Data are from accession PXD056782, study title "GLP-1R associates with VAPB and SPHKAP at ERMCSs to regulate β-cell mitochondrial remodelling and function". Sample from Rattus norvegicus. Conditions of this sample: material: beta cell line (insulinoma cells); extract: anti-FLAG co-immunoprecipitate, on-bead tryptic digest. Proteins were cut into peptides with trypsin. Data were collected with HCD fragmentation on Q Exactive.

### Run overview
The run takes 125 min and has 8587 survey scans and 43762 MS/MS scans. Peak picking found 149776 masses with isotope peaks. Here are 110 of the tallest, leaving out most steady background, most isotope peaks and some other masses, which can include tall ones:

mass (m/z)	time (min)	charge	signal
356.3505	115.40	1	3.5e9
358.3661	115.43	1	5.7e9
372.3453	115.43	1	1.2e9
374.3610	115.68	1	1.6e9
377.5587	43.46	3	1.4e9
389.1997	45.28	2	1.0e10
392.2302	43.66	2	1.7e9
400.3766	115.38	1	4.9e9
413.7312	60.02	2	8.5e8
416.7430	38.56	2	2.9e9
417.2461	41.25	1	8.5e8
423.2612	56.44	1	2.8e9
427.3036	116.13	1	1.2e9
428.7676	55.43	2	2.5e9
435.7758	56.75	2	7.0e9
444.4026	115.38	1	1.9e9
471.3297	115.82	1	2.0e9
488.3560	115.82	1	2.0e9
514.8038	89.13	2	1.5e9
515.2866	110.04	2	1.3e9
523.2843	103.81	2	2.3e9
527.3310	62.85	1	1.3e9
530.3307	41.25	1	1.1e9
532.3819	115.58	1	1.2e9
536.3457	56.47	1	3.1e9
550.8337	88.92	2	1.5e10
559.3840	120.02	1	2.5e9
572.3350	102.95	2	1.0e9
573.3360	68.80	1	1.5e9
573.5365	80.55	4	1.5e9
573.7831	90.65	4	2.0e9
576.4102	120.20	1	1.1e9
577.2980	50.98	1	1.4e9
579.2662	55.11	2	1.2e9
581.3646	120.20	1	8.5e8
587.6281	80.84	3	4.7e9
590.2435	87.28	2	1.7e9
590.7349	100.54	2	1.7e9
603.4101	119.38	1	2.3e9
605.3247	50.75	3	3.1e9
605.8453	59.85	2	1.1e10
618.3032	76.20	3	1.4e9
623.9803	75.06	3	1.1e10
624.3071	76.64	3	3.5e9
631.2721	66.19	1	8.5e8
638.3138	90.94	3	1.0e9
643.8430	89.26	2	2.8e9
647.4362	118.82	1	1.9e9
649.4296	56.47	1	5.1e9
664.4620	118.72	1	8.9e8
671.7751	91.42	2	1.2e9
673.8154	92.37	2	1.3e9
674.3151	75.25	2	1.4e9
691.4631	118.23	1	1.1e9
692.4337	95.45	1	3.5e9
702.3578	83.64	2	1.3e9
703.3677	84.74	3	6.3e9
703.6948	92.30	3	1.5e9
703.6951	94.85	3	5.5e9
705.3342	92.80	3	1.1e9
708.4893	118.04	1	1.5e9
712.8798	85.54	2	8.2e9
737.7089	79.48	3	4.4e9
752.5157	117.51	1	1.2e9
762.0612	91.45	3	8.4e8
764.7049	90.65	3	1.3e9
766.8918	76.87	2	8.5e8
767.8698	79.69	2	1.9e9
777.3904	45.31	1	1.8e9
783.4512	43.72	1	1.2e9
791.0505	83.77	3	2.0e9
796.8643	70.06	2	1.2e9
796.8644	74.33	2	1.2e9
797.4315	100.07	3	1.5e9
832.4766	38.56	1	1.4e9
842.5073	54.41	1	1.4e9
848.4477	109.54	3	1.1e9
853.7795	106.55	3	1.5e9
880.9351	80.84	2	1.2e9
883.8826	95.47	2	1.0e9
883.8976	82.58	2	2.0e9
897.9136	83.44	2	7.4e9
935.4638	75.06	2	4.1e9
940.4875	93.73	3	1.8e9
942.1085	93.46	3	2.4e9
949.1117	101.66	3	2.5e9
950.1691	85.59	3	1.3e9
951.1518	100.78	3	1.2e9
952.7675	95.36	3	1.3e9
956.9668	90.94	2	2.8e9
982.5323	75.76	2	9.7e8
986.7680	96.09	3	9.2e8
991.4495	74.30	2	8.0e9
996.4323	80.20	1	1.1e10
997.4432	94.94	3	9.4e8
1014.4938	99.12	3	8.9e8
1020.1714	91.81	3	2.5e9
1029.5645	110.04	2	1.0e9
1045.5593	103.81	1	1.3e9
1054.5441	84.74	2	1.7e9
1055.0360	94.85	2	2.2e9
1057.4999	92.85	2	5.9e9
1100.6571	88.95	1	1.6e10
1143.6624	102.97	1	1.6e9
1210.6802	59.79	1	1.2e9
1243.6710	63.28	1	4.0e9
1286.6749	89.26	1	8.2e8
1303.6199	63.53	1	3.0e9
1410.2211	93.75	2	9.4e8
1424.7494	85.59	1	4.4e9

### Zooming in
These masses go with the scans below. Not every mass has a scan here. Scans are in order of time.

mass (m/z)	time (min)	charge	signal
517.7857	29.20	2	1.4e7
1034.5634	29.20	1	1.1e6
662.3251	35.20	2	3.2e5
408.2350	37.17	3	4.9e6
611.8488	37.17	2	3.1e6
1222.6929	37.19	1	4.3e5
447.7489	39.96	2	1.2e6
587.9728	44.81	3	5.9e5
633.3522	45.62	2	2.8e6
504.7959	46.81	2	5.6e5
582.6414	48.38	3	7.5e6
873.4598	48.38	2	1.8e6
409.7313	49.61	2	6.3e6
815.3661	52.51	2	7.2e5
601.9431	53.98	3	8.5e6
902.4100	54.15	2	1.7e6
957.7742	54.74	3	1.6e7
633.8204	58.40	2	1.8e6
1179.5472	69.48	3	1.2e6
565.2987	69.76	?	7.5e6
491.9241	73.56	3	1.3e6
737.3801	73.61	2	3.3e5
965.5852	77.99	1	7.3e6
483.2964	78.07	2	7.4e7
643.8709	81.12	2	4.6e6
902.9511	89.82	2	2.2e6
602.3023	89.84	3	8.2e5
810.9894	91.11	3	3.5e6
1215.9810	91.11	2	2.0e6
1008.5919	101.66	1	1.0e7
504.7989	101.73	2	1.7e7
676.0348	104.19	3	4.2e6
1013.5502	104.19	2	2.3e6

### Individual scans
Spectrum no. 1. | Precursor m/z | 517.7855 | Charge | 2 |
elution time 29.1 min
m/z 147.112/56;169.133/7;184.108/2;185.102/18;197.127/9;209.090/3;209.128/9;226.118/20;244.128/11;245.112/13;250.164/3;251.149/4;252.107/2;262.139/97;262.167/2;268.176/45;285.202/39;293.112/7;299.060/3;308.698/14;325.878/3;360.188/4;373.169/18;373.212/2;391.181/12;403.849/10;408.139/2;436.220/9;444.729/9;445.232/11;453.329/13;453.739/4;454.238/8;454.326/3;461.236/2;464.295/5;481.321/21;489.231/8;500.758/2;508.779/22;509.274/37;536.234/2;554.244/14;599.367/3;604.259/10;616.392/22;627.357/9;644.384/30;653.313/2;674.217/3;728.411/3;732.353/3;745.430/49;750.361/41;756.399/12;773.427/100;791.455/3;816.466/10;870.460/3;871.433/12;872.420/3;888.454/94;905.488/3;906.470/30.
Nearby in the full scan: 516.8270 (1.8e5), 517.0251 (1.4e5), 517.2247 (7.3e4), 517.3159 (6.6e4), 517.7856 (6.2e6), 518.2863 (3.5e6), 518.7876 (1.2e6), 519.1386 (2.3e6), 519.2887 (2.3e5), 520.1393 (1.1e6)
Proposed peptide: KRPVYEDK (confidence 0.99)
Ion assignments: y1 = 147.112, int PV-28 = 169.133, int PV = 197.127, y2-18 = 244.128, y2-17 = 245.112, y2 = 262.139, b2-17 = 268.176, b2 = 285.202, int YE = 293.112, int PVY = 360.188, y3-18 = 373.169, y3 = 391.181, int YED = 408.139, b7-17^2 = 436.220, b7^2 = 444.729, a4 = 453.329, y7^2 = 453.739, b4-17 = 464.295, b4 = 481.321, int PVYE = 489.231, parent-18^2 = 508.779, parent-17^2 = 509.274, y4-18 = 536.234, y4 = 554.244, int PVYED = 604.259, a5 = 616.392, b5-17 = 627.357, b5 = 644.384, y5 = 653.313, y6-18 = 732.353, a6 = 745.430, y6 = 750.361, b6-17 = 756.399, b6 = 773.427, b7-17 = 871.433, b7 = 888.454, y7 = 906.470

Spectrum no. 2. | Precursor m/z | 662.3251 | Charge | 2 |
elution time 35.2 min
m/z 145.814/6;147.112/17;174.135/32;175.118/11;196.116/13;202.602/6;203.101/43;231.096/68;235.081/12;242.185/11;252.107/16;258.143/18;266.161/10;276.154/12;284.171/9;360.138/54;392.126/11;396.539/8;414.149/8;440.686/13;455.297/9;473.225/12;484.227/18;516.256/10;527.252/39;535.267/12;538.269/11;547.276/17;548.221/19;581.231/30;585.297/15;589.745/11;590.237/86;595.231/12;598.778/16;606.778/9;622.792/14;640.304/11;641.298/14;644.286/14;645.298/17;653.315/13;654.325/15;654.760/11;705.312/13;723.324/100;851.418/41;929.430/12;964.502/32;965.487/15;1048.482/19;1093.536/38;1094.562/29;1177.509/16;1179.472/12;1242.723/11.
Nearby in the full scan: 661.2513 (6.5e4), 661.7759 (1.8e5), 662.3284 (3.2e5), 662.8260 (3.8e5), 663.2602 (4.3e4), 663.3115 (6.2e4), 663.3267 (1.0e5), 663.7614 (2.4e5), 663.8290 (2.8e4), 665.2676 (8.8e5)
Proposed peptide: TEELKPQAEEK with a sodium ion in place of a proton (+21.982 Da) (unlocalised) (confidence 0.90)
Ion assignments: y1 = 147.112, a2 = 203.101, b2 = 231.096, int LK = 242.185, y2-18 = 258.143, y2 = 276.154, b3 = 360.138, b4 = 473.225, y9-18^2 = 538.269, y9^2 = 547.276, parent-18^2 = 653.315, y6-18 = 705.312, y6 = 723.324, y7 = 851.418, y8 = 964.502, b9 = 1048.482, y9 = 1093.536

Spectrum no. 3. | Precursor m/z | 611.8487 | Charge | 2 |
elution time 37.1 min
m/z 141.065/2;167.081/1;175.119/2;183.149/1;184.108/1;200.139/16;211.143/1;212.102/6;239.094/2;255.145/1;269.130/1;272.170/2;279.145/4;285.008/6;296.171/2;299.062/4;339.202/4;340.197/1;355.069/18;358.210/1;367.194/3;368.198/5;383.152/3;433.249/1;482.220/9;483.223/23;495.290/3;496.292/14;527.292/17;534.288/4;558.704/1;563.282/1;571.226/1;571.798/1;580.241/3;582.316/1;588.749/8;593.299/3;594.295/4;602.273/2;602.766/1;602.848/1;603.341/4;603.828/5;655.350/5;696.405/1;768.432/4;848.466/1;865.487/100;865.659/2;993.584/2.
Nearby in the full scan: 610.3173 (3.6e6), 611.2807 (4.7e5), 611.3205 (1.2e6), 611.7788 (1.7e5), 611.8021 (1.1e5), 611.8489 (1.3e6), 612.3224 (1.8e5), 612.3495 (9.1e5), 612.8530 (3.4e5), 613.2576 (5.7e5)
Proposed peptide: GTAKPLQPSAPR (confidence 0.99)
Ion assignments: b2-18 = 141.065, y1 = 175.119, int PL-28 = 183.149, int AK = 200.139, int PL = 211.143, b3-18 = 212.102, y2-17 = 255.145, y2 = 272.170, int PLQ = 339.202, b4-18 = 340.197, b4 = 358.210, y8^2 = 433.249, y5 = 527.292, parent-18^2 = 602.848, parent-17^2 = 603.341, y6 = 655.350, b7 = 696.405, y7 = 768.432, y8-17 = 848.466, y8 = 865.487, y9 = 993.584

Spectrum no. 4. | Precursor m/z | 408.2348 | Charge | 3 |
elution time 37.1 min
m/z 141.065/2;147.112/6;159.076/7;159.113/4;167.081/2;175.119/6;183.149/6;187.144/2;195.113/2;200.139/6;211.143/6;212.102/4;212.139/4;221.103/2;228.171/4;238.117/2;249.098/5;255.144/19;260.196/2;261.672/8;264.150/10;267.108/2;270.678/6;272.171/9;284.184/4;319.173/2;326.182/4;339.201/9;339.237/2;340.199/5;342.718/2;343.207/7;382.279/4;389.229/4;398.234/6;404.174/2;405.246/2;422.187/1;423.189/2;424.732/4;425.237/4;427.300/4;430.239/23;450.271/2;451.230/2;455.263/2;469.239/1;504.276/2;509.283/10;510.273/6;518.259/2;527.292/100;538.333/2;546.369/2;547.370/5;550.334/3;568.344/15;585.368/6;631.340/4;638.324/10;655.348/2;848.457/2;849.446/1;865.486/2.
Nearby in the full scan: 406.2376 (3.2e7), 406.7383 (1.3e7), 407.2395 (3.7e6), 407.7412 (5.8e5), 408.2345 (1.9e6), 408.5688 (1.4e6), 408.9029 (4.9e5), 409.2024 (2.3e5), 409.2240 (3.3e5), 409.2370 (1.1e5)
The same neutral mass as scan 3, at another charge and at about the same time. Shared peaks include scan 3's y1, y2, y5, y6 and y8.
Proposed peptide: GTAKPLQPSAPR (confidence 0.99)
Ion assignments: b2-18 = 141.065, b2 = 159.076, y1 = 175.119, int PL-28 = 183.149, int AK = 200.139, int PL = 211.143, b3-18 = 212.102, y2-17 = 255.144, y5^2 = 264.150, y2 = 272.171, y6-18^2 = 319.173, y3-17 = 326.182, int PLQ = 339.201, int KPL = 339.237, b4-18 = 340.199, y3 = 343.207, y11^3 = 389.229, y8-17^2 = 424.732, y8-17^2 iso1 = 425.237, y4 = 430.239, b5 = 455.263, y5-18 = 509.283, y5 = 527.292, b6-18 = 550.334, b6 = 568.344, y6-17 = 638.324, y6 = 655.348, y8-17 = 848.457, y8 = 865.486

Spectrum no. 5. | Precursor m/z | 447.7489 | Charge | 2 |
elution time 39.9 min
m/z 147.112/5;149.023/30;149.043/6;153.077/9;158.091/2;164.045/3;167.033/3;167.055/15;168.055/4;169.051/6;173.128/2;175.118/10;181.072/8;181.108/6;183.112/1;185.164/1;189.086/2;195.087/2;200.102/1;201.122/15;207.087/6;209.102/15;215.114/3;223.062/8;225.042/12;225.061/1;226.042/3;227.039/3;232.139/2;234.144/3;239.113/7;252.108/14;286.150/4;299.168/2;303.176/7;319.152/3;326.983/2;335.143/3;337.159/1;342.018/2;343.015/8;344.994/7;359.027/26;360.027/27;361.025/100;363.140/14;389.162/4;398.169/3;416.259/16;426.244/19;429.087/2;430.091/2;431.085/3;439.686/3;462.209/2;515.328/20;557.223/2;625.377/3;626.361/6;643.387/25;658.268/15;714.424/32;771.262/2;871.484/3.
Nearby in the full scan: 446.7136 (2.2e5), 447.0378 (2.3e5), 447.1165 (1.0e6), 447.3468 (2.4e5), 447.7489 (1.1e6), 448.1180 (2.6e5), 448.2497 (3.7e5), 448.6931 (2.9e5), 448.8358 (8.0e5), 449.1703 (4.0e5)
Proposed peptide: [Carbamyl]-HAQVIAGR (confidence 0.90)
Ion assignments: a1 = 153.077, y1-17 = 158.091, y1 = 175.118, b1 = 181.072, y2-17 = 215.114, y2 = 232.139, b2 = 252.108, y3-17 = 286.150, int AQV = 299.168, y3 = 303.176, b3-17 = 363.140, y4 = 416.259, b4-17 = 462.209, y5 = 515.328, y6-17 = 626.361, y6 = 643.387, y7 = 714.424

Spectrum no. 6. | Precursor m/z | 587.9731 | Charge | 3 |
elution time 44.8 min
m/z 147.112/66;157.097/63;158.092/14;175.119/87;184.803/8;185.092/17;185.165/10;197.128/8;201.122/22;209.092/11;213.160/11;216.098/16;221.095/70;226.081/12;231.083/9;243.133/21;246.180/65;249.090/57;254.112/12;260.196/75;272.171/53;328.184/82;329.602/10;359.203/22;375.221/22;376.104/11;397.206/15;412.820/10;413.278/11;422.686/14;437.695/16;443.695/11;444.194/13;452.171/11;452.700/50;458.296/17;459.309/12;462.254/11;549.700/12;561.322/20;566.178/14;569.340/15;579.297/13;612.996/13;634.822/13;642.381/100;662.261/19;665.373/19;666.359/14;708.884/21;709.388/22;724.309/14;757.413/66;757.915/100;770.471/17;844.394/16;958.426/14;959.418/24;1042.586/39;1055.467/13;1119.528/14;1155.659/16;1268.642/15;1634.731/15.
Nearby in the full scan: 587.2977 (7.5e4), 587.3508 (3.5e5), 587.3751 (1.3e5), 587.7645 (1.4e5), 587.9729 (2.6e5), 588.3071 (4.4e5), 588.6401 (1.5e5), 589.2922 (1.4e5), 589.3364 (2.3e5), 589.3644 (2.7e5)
Proposed peptide: M[Oxidation]TPSSSLGSQKPVAEVK (confidence 0.99)
Ion assignments: y1 = 147.112, b2-64 = 185.092, a2 = 221.095, b2-18 = 231.083, y2 = 246.180, b2 = 249.090, y3 = 375.221, int PVAE = 397.206, y11-18^2 = 569.340, y6 = 642.381, y13^2 = 665.373, y14^2 = 708.884, y14^2 iso1 = 709.388, y15^2 = 757.413, y15^2 iso1 = 757.915, y7 = 770.471, y10 = 1042.586, y11 = 1155.659

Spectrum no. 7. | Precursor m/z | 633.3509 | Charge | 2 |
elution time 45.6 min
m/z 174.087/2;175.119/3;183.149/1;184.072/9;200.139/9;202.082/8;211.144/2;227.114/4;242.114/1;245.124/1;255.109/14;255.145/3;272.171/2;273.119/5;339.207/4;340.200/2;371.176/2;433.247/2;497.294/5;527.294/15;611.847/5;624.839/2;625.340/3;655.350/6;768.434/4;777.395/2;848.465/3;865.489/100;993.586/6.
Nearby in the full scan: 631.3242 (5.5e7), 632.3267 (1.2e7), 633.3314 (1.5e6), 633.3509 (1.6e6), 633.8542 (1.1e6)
Compared with scan 3, this peptide measures about 43.00 Da heavier. The peaks in common include that scan's y1, y2, y5, y6, y7, y8, y8^2 and y9.
Proposed peptide: [Carbamyl]-GTAKPLQPSAPR (confidence 0.90)
Ion assignments: a2 = 174.087, y1 = 175.119, int PL-28 = 183.149, b2-18 = 184.072, int AK = 200.139, b2 = 202.082, int PL = 211.144, a3 = 245.124, b3-18 = 255.109, y2-17 = 255.145, y2 = 272.171, b3 = 273.119, y8^2 = 433.247, y9^2 = 497.294, y5 = 527.294, parent-17^2 = 624.839, parent-17^2 iso1 = 625.340, y6 = 655.350, y7 = 768.434, y8-17 = 848.465, y8 = 865.489, y9 = 993.586

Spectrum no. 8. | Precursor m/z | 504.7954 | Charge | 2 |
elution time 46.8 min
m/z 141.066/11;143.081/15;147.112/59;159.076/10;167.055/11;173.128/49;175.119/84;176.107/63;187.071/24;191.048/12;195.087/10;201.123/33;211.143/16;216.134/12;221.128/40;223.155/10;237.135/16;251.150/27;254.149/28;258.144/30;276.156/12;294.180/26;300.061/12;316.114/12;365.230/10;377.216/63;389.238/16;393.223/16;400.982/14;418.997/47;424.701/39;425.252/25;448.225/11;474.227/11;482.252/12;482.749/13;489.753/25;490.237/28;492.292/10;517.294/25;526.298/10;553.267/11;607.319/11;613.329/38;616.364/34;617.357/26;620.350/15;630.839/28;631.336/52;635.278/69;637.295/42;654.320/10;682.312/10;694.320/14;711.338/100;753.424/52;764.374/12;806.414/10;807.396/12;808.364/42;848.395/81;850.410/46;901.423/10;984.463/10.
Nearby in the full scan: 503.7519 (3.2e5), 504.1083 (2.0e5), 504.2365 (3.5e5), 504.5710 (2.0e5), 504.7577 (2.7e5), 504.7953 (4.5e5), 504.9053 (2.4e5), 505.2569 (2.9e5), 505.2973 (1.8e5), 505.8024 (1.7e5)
Proposed peptide: AALHVQLEK (confidence 0.99)
Ion assignments: b2 = 143.081, y1 = 147.112, y2-18 = 258.144, y2 = 276.156, a4 = 365.230, y6^2 = 377.216, y3 = 389.238, b4 = 393.223, b5 = 492.292, y4 = 517.294, y5 = 616.364, b6 = 620.350, y6 = 753.424

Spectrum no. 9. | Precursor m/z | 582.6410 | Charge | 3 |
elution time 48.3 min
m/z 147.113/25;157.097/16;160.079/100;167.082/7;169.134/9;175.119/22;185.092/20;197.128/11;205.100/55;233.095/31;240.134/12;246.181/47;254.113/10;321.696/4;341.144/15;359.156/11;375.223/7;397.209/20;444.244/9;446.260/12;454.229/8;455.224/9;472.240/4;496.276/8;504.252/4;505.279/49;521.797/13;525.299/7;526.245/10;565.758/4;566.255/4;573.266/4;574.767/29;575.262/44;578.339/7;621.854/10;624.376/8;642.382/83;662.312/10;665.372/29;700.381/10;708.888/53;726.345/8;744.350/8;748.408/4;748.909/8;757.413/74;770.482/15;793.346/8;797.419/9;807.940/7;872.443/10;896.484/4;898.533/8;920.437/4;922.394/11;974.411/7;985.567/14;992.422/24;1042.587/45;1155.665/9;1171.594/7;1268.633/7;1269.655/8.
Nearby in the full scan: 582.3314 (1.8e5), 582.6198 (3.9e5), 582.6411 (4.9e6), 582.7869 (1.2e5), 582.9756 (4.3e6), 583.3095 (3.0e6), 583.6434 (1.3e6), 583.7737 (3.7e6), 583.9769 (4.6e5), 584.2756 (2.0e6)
Against scan 6, the neutral mass is about 16.00 Da lighter. Shared peaks include scan 6's y3, y6, y7, y10, y11, y13^2, y14^2 and y15^2. Moved by the same mass: that scan's b2 to 233.095.
Proposed peptide: MTPSSSLGSQKPVAEVK (confidence 0.99)
Ion assignments: y1 = 147.113, int PS-28 = 157.097, int PS-18 = 167.082, int PV-28 = 169.134, int PS = 185.092, int PV = 197.128, a2 = 205.100, b2 = 233.095, y2 = 246.181, y6^2 = 321.696, int PSSS = 359.156, y3 = 375.223, int PVAE = 397.209, y4 = 446.260, int PSSSL = 472.240, int PVAEV = 496.276, y15^3 = 505.279, y10^2 = 521.797, y11^2 = 578.339, y12^2 = 621.854, y6-18 = 624.376, y6 = 642.382, y13^2 = 665.372, y14-17^2 = 700.381, y14^2 = 708.888, y15-18^2 = 748.408, y15^2 = 757.413, y7 = 770.482, y16^2 = 807.940, y8 = 898.533, y9 = 985.567, y10 = 1042.587, y11 = 1155.665

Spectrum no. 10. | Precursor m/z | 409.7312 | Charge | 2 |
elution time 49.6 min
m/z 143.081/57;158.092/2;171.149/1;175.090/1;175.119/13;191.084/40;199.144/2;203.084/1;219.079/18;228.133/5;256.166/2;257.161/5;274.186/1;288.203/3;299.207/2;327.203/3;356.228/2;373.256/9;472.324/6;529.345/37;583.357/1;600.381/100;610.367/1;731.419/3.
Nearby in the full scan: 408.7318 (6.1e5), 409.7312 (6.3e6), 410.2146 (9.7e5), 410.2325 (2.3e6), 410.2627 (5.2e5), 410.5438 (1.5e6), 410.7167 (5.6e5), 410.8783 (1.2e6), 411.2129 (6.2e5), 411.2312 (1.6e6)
Proposed peptide: M[Oxidation]AAALAVR (confidence 0.70)
Ion assignments: int AA = 143.081, y1-17 = 158.092, y1 = 175.119, a2 = 191.084, b2 = 219.079, int AAL = 256.166, y2-17 = 257.161, y2 = 274.186, int AAAL = 327.203, y5 = 529.345, y6-17 = 583.357, y6 = 600.381

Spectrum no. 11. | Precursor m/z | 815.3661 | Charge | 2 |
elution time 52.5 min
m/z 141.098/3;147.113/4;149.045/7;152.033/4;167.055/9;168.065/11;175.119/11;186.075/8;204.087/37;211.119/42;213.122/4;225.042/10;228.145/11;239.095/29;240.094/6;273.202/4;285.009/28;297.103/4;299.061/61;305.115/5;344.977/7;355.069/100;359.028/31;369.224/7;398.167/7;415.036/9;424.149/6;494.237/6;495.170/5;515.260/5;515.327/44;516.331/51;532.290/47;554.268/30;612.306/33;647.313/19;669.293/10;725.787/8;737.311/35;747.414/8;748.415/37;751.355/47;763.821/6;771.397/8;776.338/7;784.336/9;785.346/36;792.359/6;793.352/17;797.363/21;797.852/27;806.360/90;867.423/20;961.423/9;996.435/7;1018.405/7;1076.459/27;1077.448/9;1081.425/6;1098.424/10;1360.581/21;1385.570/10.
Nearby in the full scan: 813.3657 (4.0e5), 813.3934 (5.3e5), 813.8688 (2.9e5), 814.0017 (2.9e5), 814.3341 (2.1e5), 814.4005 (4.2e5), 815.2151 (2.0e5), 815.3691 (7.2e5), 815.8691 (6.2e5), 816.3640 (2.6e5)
Proposed peptide: ARPATDSFDDYPPR with a sodium ion in place of a proton (+21.982 Da); the site is not settled (confidence 0.90)
Ion assignments: y1 = 175.119, b2-17 = 211.119, b2 = 228.145, y3 = 369.224, y4-17 = 515.260, y4 = 532.290, b6 = 612.306, y5 = 669.293, y6 = 784.336, parent-18^2 = 806.360, b9 = 961.423, y8 = 1018.405, b10-17 = 1081.425, y12-17 = 1385.570

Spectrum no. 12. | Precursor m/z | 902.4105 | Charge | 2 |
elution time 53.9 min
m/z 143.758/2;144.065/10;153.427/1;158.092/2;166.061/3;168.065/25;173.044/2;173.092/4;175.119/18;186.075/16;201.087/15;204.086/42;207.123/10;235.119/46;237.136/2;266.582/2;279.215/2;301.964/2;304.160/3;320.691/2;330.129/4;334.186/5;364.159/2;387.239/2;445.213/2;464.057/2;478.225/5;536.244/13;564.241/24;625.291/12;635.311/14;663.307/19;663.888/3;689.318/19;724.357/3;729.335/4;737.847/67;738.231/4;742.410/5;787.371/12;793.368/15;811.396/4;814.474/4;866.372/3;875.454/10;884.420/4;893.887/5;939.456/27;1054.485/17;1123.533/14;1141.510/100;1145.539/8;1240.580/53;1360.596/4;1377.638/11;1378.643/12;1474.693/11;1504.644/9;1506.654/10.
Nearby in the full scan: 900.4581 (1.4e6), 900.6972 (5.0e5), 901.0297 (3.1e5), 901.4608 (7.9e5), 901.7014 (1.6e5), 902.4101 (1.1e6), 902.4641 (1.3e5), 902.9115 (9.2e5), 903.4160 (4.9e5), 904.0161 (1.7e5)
Proposed peptide: AEEPHVSDQSVFSSER (confidence 0.99)
Ion assignments: y1-17 = 158.092, a2 = 173.092, y1 = 175.119, b2 = 201.087, int PH-28 = 207.123, int PH = 235.119, int HV = 237.136, y2 = 304.160, b3 = 330.129, int PHV = 334.186, int EPH = 364.159, y4 = 478.225, a5 = 536.244, b5 = 564.241, y5 = 625.291, a6 = 635.311, b6 = 663.307, y12^2 = 689.318, y6 = 724.357, y13-17^2 = 729.335, y13^2 = 737.847, y7 = 811.396, parent-17^2 = 893.887, y8 = 939.456, y9 = 1054.485, y10 = 1141.510, y11 = 1240.580, y12-17 = 1360.596, y12 = 1377.638, y12 iso1 = 1378.643, y13 = 1474.693

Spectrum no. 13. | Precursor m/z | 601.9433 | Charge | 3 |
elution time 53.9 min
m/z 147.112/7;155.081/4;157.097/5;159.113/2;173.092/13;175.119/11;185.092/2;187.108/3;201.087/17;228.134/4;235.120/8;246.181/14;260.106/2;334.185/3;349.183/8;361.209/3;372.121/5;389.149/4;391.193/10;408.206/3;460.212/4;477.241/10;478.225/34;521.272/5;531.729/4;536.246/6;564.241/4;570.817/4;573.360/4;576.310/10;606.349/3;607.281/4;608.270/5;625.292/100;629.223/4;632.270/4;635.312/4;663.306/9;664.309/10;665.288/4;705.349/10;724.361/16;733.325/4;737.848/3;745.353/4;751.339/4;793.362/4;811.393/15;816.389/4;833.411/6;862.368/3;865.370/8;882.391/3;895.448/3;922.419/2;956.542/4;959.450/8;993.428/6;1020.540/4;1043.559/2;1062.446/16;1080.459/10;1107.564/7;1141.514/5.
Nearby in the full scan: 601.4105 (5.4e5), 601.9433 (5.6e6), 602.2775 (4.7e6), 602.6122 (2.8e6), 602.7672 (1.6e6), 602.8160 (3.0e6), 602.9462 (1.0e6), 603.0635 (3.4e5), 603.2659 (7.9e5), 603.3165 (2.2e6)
Same neutral mass as scan 12, in a different charge state and at about the same time. The peaks in common include that scan's b6, y1, y4, y5, y6, y7, y10 and y13^2.
Proposed peptide: AEEPHVSDQSVFSSER (confidence 0.99)
Ion assignments: int VS-28 = 159.113, a2 = 173.092, y1 = 175.119, int VS = 187.108, b2 = 201.087, int PH = 235.120, int PHV = 334.185, y3 = 391.193, y4-18 = 460.212, y4 = 478.225, b10-18^2 = 531.729, a5 = 536.246, b5 = 564.241, y5-18 = 607.281, y5-17 = 608.270, y5 = 625.292, a6 = 635.312, b6 = 663.306, int PHVSDQ = 664.309, y6 = 724.361, y13^2 = 737.848, y14-18^2 = 793.362, y7 = 811.393, b8 = 865.370, y8-17 = 922.419, b9 = 993.428, b10-18 = 1062.446, b10 = 1080.459, y10 = 1141.514

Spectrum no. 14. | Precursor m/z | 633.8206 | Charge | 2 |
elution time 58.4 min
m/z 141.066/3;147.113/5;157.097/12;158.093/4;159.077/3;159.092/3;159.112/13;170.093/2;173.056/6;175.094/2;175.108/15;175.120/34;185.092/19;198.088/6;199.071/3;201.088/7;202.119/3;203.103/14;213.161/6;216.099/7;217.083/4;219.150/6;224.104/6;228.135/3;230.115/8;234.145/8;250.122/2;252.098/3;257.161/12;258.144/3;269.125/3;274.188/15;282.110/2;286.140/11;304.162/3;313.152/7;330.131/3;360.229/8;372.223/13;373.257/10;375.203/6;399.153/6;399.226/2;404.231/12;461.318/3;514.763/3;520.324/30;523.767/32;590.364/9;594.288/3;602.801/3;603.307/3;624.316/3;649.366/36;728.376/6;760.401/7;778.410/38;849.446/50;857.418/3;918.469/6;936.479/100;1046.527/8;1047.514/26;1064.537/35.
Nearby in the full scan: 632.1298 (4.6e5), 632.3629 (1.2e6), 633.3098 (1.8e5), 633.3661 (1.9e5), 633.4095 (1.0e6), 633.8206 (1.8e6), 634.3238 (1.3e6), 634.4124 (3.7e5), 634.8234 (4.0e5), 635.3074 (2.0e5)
Proposed peptide: TTQSAEEFVVR (confidence 0.99)
Ion assignments: int SA-18 = 141.066, y1-17 = 158.093, int SA = 159.077, a2 = 175.108, y1 = 175.120, b2-18 = 185.092, int QS-18 = 198.088, int AE = 201.088, int TQ-28 = 202.119, b2 = 203.103, int QS = 216.099, int TQ = 230.115, y2-17 = 257.161, y2 = 274.188, b3-18 = 313.152, int AEE = 330.131, y3 = 373.257, y4 = 520.324, y9-18^2 = 523.767, y5 = 649.366, y6-18 = 760.401, y6 = 778.410, y7 = 849.446, y8-18 = 918.469, y8 = 936.479, y9-18 = 1046.527, y9-17 = 1047.514, y9 = 1064.537

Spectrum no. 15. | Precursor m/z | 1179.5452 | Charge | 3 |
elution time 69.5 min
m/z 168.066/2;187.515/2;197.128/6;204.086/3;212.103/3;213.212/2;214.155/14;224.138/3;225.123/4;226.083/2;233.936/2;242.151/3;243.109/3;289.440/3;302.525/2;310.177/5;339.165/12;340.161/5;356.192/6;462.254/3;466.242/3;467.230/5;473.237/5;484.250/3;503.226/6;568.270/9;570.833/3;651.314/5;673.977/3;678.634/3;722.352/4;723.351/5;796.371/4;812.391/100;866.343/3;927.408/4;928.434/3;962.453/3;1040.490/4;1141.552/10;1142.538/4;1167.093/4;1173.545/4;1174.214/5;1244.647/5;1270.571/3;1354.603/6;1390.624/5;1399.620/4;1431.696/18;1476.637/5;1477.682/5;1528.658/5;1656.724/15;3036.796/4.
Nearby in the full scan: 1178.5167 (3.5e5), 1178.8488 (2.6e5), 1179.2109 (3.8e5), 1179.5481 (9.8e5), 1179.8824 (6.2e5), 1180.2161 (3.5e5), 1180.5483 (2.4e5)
Proposed peptide: QLNQTTAAAATNHTADNGVGAEEETLDPNQYYK selected as M+1 (confidence 0.70) / QLNQTTAAAATNHTADN[Deamidated]GVGAEEETLDPNQYYK (confidence 0.15)
A deamidated peptide is hard to tell from a heavier isotope of the unmodified one.
Ion assignments, taking the likeliest candidate: int PN = 212.103, a2 = 214.155, b2-18 = 224.138, b2-17 = 225.123, b2 = 242.151, int NQ = 243.109, y2 = 310.177, b3-17 = 339.165, int PNQ = 340.161, b3 = 356.192, b4-18 = 466.242, b4-17 = 467.230, y3 = 473.237, b4 = 484.250, int PNQY = 503.226, b5-17 = 568.270, b16-18^2 = 796.371, y6 = 812.391, y7 = 927.408, y8 = 1040.490, y9 = 1141.552, parent-17^3 = 1173.545, y10 = 1270.571, y25^2 = 1354.603, y11 = 1399.620, b15-17 = 1477.682, y12 = 1528.658, y14 = 1656.724

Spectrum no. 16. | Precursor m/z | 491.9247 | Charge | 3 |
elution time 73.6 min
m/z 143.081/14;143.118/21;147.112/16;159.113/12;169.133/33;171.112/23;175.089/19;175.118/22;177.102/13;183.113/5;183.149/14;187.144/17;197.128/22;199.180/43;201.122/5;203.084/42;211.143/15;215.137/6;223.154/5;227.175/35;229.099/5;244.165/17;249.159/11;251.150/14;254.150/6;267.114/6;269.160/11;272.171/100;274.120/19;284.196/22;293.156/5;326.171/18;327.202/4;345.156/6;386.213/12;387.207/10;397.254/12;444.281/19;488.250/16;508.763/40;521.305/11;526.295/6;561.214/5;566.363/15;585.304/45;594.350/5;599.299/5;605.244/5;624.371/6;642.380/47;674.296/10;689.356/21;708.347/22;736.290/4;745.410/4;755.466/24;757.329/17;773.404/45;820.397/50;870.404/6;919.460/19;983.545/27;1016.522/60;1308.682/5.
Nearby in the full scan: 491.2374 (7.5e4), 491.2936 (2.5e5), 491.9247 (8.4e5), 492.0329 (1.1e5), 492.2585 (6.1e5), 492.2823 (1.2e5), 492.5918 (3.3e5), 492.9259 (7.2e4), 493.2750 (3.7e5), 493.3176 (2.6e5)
Proposed peptide: AAMAIPVMYEHLK (confidence 0.99)
Ion assignments: b2 = 143.081, y1 = 147.112, b3 = 274.120, b4 = 345.156, int AMAI = 387.207, y3 = 397.254, y8^2 = 508.763, y4 = 526.295, y5 = 689.356, int PVMYEH = 757.329, y6 = 820.397, y7 = 919.460, y8 = 1016.522

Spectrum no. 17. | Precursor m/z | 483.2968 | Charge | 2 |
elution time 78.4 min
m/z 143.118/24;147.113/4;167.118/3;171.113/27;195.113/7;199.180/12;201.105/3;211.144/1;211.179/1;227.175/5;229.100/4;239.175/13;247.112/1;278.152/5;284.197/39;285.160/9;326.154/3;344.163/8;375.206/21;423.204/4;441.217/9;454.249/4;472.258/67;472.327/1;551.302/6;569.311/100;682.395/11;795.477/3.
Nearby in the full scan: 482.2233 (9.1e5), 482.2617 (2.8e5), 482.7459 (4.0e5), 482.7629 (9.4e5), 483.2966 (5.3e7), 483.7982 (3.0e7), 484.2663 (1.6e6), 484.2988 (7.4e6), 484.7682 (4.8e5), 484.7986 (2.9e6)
Proposed peptide: GLLLPPPMK (confidence 0.99)
Ion assignments: a2 = 143.118, y1 = 147.113, int PP-28 = 167.118, b2 = 171.113, int PP = 195.113, int LL-28 = 199.180, int PM-28 = 201.105, int LP = 211.144, int LL = 227.175, int PM = 229.100, y2 = 278.152, b3 = 284.197, y5^2 = 285.160, int PPM = 326.154, y3 = 375.206, int PPPM = 423.204, y4-18 = 454.249, y4 = 472.258, y5 = 569.311, y6 = 682.395, y7 = 795.477

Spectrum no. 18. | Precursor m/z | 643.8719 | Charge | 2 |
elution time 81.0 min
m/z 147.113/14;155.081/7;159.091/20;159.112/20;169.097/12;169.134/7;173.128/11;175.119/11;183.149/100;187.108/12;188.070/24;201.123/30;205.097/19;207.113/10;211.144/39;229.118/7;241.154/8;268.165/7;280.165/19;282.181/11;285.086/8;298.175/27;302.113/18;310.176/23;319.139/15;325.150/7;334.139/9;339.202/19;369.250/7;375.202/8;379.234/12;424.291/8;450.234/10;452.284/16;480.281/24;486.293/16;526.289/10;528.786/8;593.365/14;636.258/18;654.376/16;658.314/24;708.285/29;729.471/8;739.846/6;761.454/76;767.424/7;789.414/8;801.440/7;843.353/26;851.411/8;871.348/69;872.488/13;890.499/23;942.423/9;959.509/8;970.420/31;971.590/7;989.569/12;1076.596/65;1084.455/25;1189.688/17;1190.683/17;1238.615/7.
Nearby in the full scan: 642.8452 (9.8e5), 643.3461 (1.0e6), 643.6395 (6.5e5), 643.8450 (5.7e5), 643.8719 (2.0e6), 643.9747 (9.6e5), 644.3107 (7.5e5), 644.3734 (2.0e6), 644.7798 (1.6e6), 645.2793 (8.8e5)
Proposed peptide: PLSVEPALGIYK (confidence 0.99)
Ion assignments: y1 = 147.113, int SV-28 = 159.112, int PA = 169.097, int LS-28 = 173.128, a2 = 183.149, int SV = 187.108, int LS = 201.123, b2 = 211.144, int VE = 229.118, b3-18 = 280.165, int PAL = 282.181, b3 = 298.175, y2 = 310.176, int PALG = 339.202, b4-18 = 379.234, int PALGI = 452.284, y4 = 480.281, b5 = 526.289, y5 = 593.365, y7 = 761.454, y8-18 = 872.488, y8 = 890.499, y9 = 989.569, y10 = 1076.596, y11 = 1189.688, y11 iso1 = 1190.683

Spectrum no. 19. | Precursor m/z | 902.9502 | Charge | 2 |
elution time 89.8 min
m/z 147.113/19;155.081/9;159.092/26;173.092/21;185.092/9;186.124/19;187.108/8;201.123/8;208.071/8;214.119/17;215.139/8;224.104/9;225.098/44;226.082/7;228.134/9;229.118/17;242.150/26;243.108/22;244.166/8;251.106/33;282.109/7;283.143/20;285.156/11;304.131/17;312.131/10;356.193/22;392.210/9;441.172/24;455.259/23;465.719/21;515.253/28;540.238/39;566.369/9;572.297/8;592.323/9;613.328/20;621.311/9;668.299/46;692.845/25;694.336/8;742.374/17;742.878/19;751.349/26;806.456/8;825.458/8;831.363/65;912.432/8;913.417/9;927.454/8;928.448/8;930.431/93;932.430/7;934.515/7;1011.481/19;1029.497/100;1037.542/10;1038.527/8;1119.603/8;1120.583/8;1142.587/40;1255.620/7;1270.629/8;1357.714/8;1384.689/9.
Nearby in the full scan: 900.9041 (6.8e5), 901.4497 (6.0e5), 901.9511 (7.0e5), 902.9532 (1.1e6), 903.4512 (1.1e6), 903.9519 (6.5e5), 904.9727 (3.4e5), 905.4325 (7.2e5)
Proposed peptide: SHSEVQYVVLQNVATM (confidence 0.99)
Ion assignments: int AT-18 = 155.081, int AT = 173.092, int NV-28 = 186.124, int EV-28 = 201.123, int NV = 214.119, b2 = 225.098, int VQ = 228.134, int EV = 229.118, int LQ = 242.150, int QN = 243.108, y2 = 251.106, int NVA = 285.156, y3-18 = 304.131, b3 = 312.131, int LQN = 356.193, b4 = 441.172, int VLQN = 455.259, b8^2 = 465.719, b9^2 = 515.253, b5 = 540.238, b6 = 668.299, b12^2 = 692.845, b13^2 = 742.374, b13^2 iso1 = 742.878, b7 = 831.363, b8 = 930.431, b9-18 = 1011.481, b9 = 1029.497, b10 = 1142.587, b11 = 1270.629, b12 = 1384.689

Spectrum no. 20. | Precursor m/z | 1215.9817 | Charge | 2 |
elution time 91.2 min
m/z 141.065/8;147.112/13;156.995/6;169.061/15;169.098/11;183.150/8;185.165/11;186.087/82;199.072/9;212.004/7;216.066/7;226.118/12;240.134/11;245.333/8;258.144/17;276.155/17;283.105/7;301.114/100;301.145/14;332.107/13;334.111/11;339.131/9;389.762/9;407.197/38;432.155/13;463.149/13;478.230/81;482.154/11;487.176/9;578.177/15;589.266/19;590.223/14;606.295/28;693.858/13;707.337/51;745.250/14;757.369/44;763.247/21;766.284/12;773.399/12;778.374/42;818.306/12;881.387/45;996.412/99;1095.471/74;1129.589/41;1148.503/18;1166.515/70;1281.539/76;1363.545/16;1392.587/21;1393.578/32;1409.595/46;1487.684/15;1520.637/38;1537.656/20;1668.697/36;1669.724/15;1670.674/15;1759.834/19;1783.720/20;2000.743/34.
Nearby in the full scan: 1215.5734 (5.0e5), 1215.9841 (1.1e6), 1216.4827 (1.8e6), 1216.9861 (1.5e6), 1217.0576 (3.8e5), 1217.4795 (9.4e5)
Proposed peptide: NADMSEDMQQDAVDCATQAMEK (confidence 0.99)
Ion assignments: y1 = 147.112, b2-17 = 169.061, b2 = 186.087, y2-18 = 258.144, y2 = 276.155, b3-18 = 283.105, b3 = 301.114, int SED = 332.107, y3 = 407.197, b4 = 432.155, int DMSE = 463.149, y4 = 478.230, y5-17 = 589.266, y5 = 606.295, y6 = 707.337, b7-18 = 745.250, b7 = 763.247, y7 = 778.374, y8 = 881.387, y9 = 996.412, y10 = 1095.471, y11-18 = 1148.503, y11 = 1166.515, y12 = 1281.539, y13-17 = 1392.587, y13-17 iso1 = 1393.578, y13 = 1409.595, y14-17 = 1520.637, y14 = 1537.656, y15 = 1668.697, y16 = 1783.720

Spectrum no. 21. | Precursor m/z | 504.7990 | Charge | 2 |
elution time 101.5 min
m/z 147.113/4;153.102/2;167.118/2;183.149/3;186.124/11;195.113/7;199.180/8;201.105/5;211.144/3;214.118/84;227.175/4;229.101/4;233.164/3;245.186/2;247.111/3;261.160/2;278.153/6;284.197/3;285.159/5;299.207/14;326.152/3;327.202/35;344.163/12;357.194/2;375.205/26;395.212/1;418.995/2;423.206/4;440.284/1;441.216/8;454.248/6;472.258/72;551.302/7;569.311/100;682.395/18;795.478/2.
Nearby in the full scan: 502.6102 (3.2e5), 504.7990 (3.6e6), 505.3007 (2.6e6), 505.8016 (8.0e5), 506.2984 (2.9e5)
Relative to scan 17, the neutral mass is about 43.00 Da heavier. Recurring here: scan 17's y1, y2, y3, y4, y5, y5^2, y6 and y7. Shifted by that mass: that scan's b2 to 214.118, b3 to 327.202.
Proposed peptide: [Carbamyl]-GLLLPPPMK (confidence 0.90)
Ion assignments: y1 = 147.113, int PP-28 = 167.118, int LP-28 = 183.149, a2 = 186.124, int PP = 195.113, int LL-28 = 199.180, int PM-28 = 201.105, int LP = 211.144, b2 = 214.118, int LL = 227.175, int PM = 229.101, y2 = 278.153, y5^2 = 285.159, a3 = 299.207, int PPM = 326.152, b3 = 327.202, y3-18 = 357.194, y3 = 375.205, int PPPM = 423.206, b4 = 440.284, y4-18 = 454.248, y4 = 472.258, y5 = 569.311, y6 = 682.395, y7 = 795.478

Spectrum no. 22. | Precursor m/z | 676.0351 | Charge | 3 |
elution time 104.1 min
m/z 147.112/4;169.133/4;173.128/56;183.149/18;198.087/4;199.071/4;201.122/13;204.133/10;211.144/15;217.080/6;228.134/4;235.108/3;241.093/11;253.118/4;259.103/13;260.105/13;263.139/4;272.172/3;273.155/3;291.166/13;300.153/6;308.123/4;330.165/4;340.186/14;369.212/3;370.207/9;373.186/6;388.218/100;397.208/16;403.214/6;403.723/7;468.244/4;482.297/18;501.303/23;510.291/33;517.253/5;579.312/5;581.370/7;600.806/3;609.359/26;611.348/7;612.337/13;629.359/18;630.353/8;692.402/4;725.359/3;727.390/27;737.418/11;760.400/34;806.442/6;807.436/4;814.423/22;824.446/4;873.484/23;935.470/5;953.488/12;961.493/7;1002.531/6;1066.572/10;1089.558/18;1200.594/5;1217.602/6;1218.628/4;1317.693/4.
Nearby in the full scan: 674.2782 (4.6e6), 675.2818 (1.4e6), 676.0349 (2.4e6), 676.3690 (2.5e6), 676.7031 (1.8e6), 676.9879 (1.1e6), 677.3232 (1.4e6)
Proposed peptide: SIPLEGLVQSELMQLPSGK (confidence 0.99)
Ion assignments: y1 = 147.112, a2 = 173.128, int IP-28 = 183.149, int SE-18 = 199.071, b2 = 201.122, y2 = 204.133, int IP = 211.144, int SE = 217.080, int VQ = 228.134, int MQ = 260.105, y3-18 = 273.155, y3 = 291.166, int LEG = 300.153, int SEL = 330.165, int PLE = 340.186, y4-18 = 370.207, int LMQ = 373.186, y4 = 388.218, int PLEG = 397.208, y5 = 501.303, int PLEGL = 510.291, b6-18 = 579.312, int PLEGLV = 609.359, y6-18 = 611.348, y6-17 = 612.337, y6 = 629.359, b7-18 = 692.402, y7 = 760.400, y8 = 873.484, y9 = 1002.531, y10 = 1089.558, y11-17 = 1200.594

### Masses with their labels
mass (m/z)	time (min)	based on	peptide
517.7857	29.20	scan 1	KRPVYEDK
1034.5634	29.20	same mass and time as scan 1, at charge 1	KRPVYEDK
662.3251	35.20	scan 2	TEELKPQAEEK plus a sodium ion in place of a proton (+21.982 Da), site not determined
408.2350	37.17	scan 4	GTAKPLQPSAPR
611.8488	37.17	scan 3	GTAKPLQPSAPR
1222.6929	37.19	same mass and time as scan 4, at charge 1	GTAKPLQPSAPR
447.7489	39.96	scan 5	[Carbamyl]-HAQVIAGR
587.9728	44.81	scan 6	M[Oxidation]TPSSSLGSQKPVAEVK
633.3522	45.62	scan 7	[Carbamyl]-GTAKPLQPSAPR
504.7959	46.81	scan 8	AALHVQLEK
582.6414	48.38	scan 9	MTPSSSLGSQKPVAEVK
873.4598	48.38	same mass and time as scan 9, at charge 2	MTPSSSLGSQKPVAEVK
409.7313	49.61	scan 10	M[Oxidation]AAALAVR (uncertain)
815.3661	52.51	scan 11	ARPATDSFDDYPPR and a sodium ion in place of a proton (+21.982 Da), position not fixed by the fragments
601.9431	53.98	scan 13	AEEPHVSDQSVFSSER
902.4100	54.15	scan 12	AEEPHVSDQSVFSSER
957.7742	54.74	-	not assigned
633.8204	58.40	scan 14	TTQSAEEFVVR
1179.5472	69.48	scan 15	QLNQTTAAAATNHTADNGVGAEEETLDPNQYYK selected as M+1 (uncertain)
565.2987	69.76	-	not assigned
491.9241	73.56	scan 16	AAMAIPVMYEHLK
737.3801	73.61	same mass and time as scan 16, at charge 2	AAMAIPVMYEHLK
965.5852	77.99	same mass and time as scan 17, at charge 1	GLLLPPPMK
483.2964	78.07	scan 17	GLLLPPPMK
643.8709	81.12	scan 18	PLSVEPALGIYK
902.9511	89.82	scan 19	SHSEVQYVVLQNVATM
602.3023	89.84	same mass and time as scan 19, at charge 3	SHSEVQYVVLQNVATM
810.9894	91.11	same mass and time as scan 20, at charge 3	NADMSEDMQQDAVDCATQAMEK
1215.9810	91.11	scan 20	NADMSEDMQQDAVDCATQAMEK
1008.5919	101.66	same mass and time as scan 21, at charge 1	[Carbamyl]-GLLLPPPMK
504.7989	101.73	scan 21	[Carbamyl]-GLLLPPPMK
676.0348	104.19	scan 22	SIPLEGLVQSELMQLPSGK
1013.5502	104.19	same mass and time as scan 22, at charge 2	SIPLEGLVQSELMQLPSGK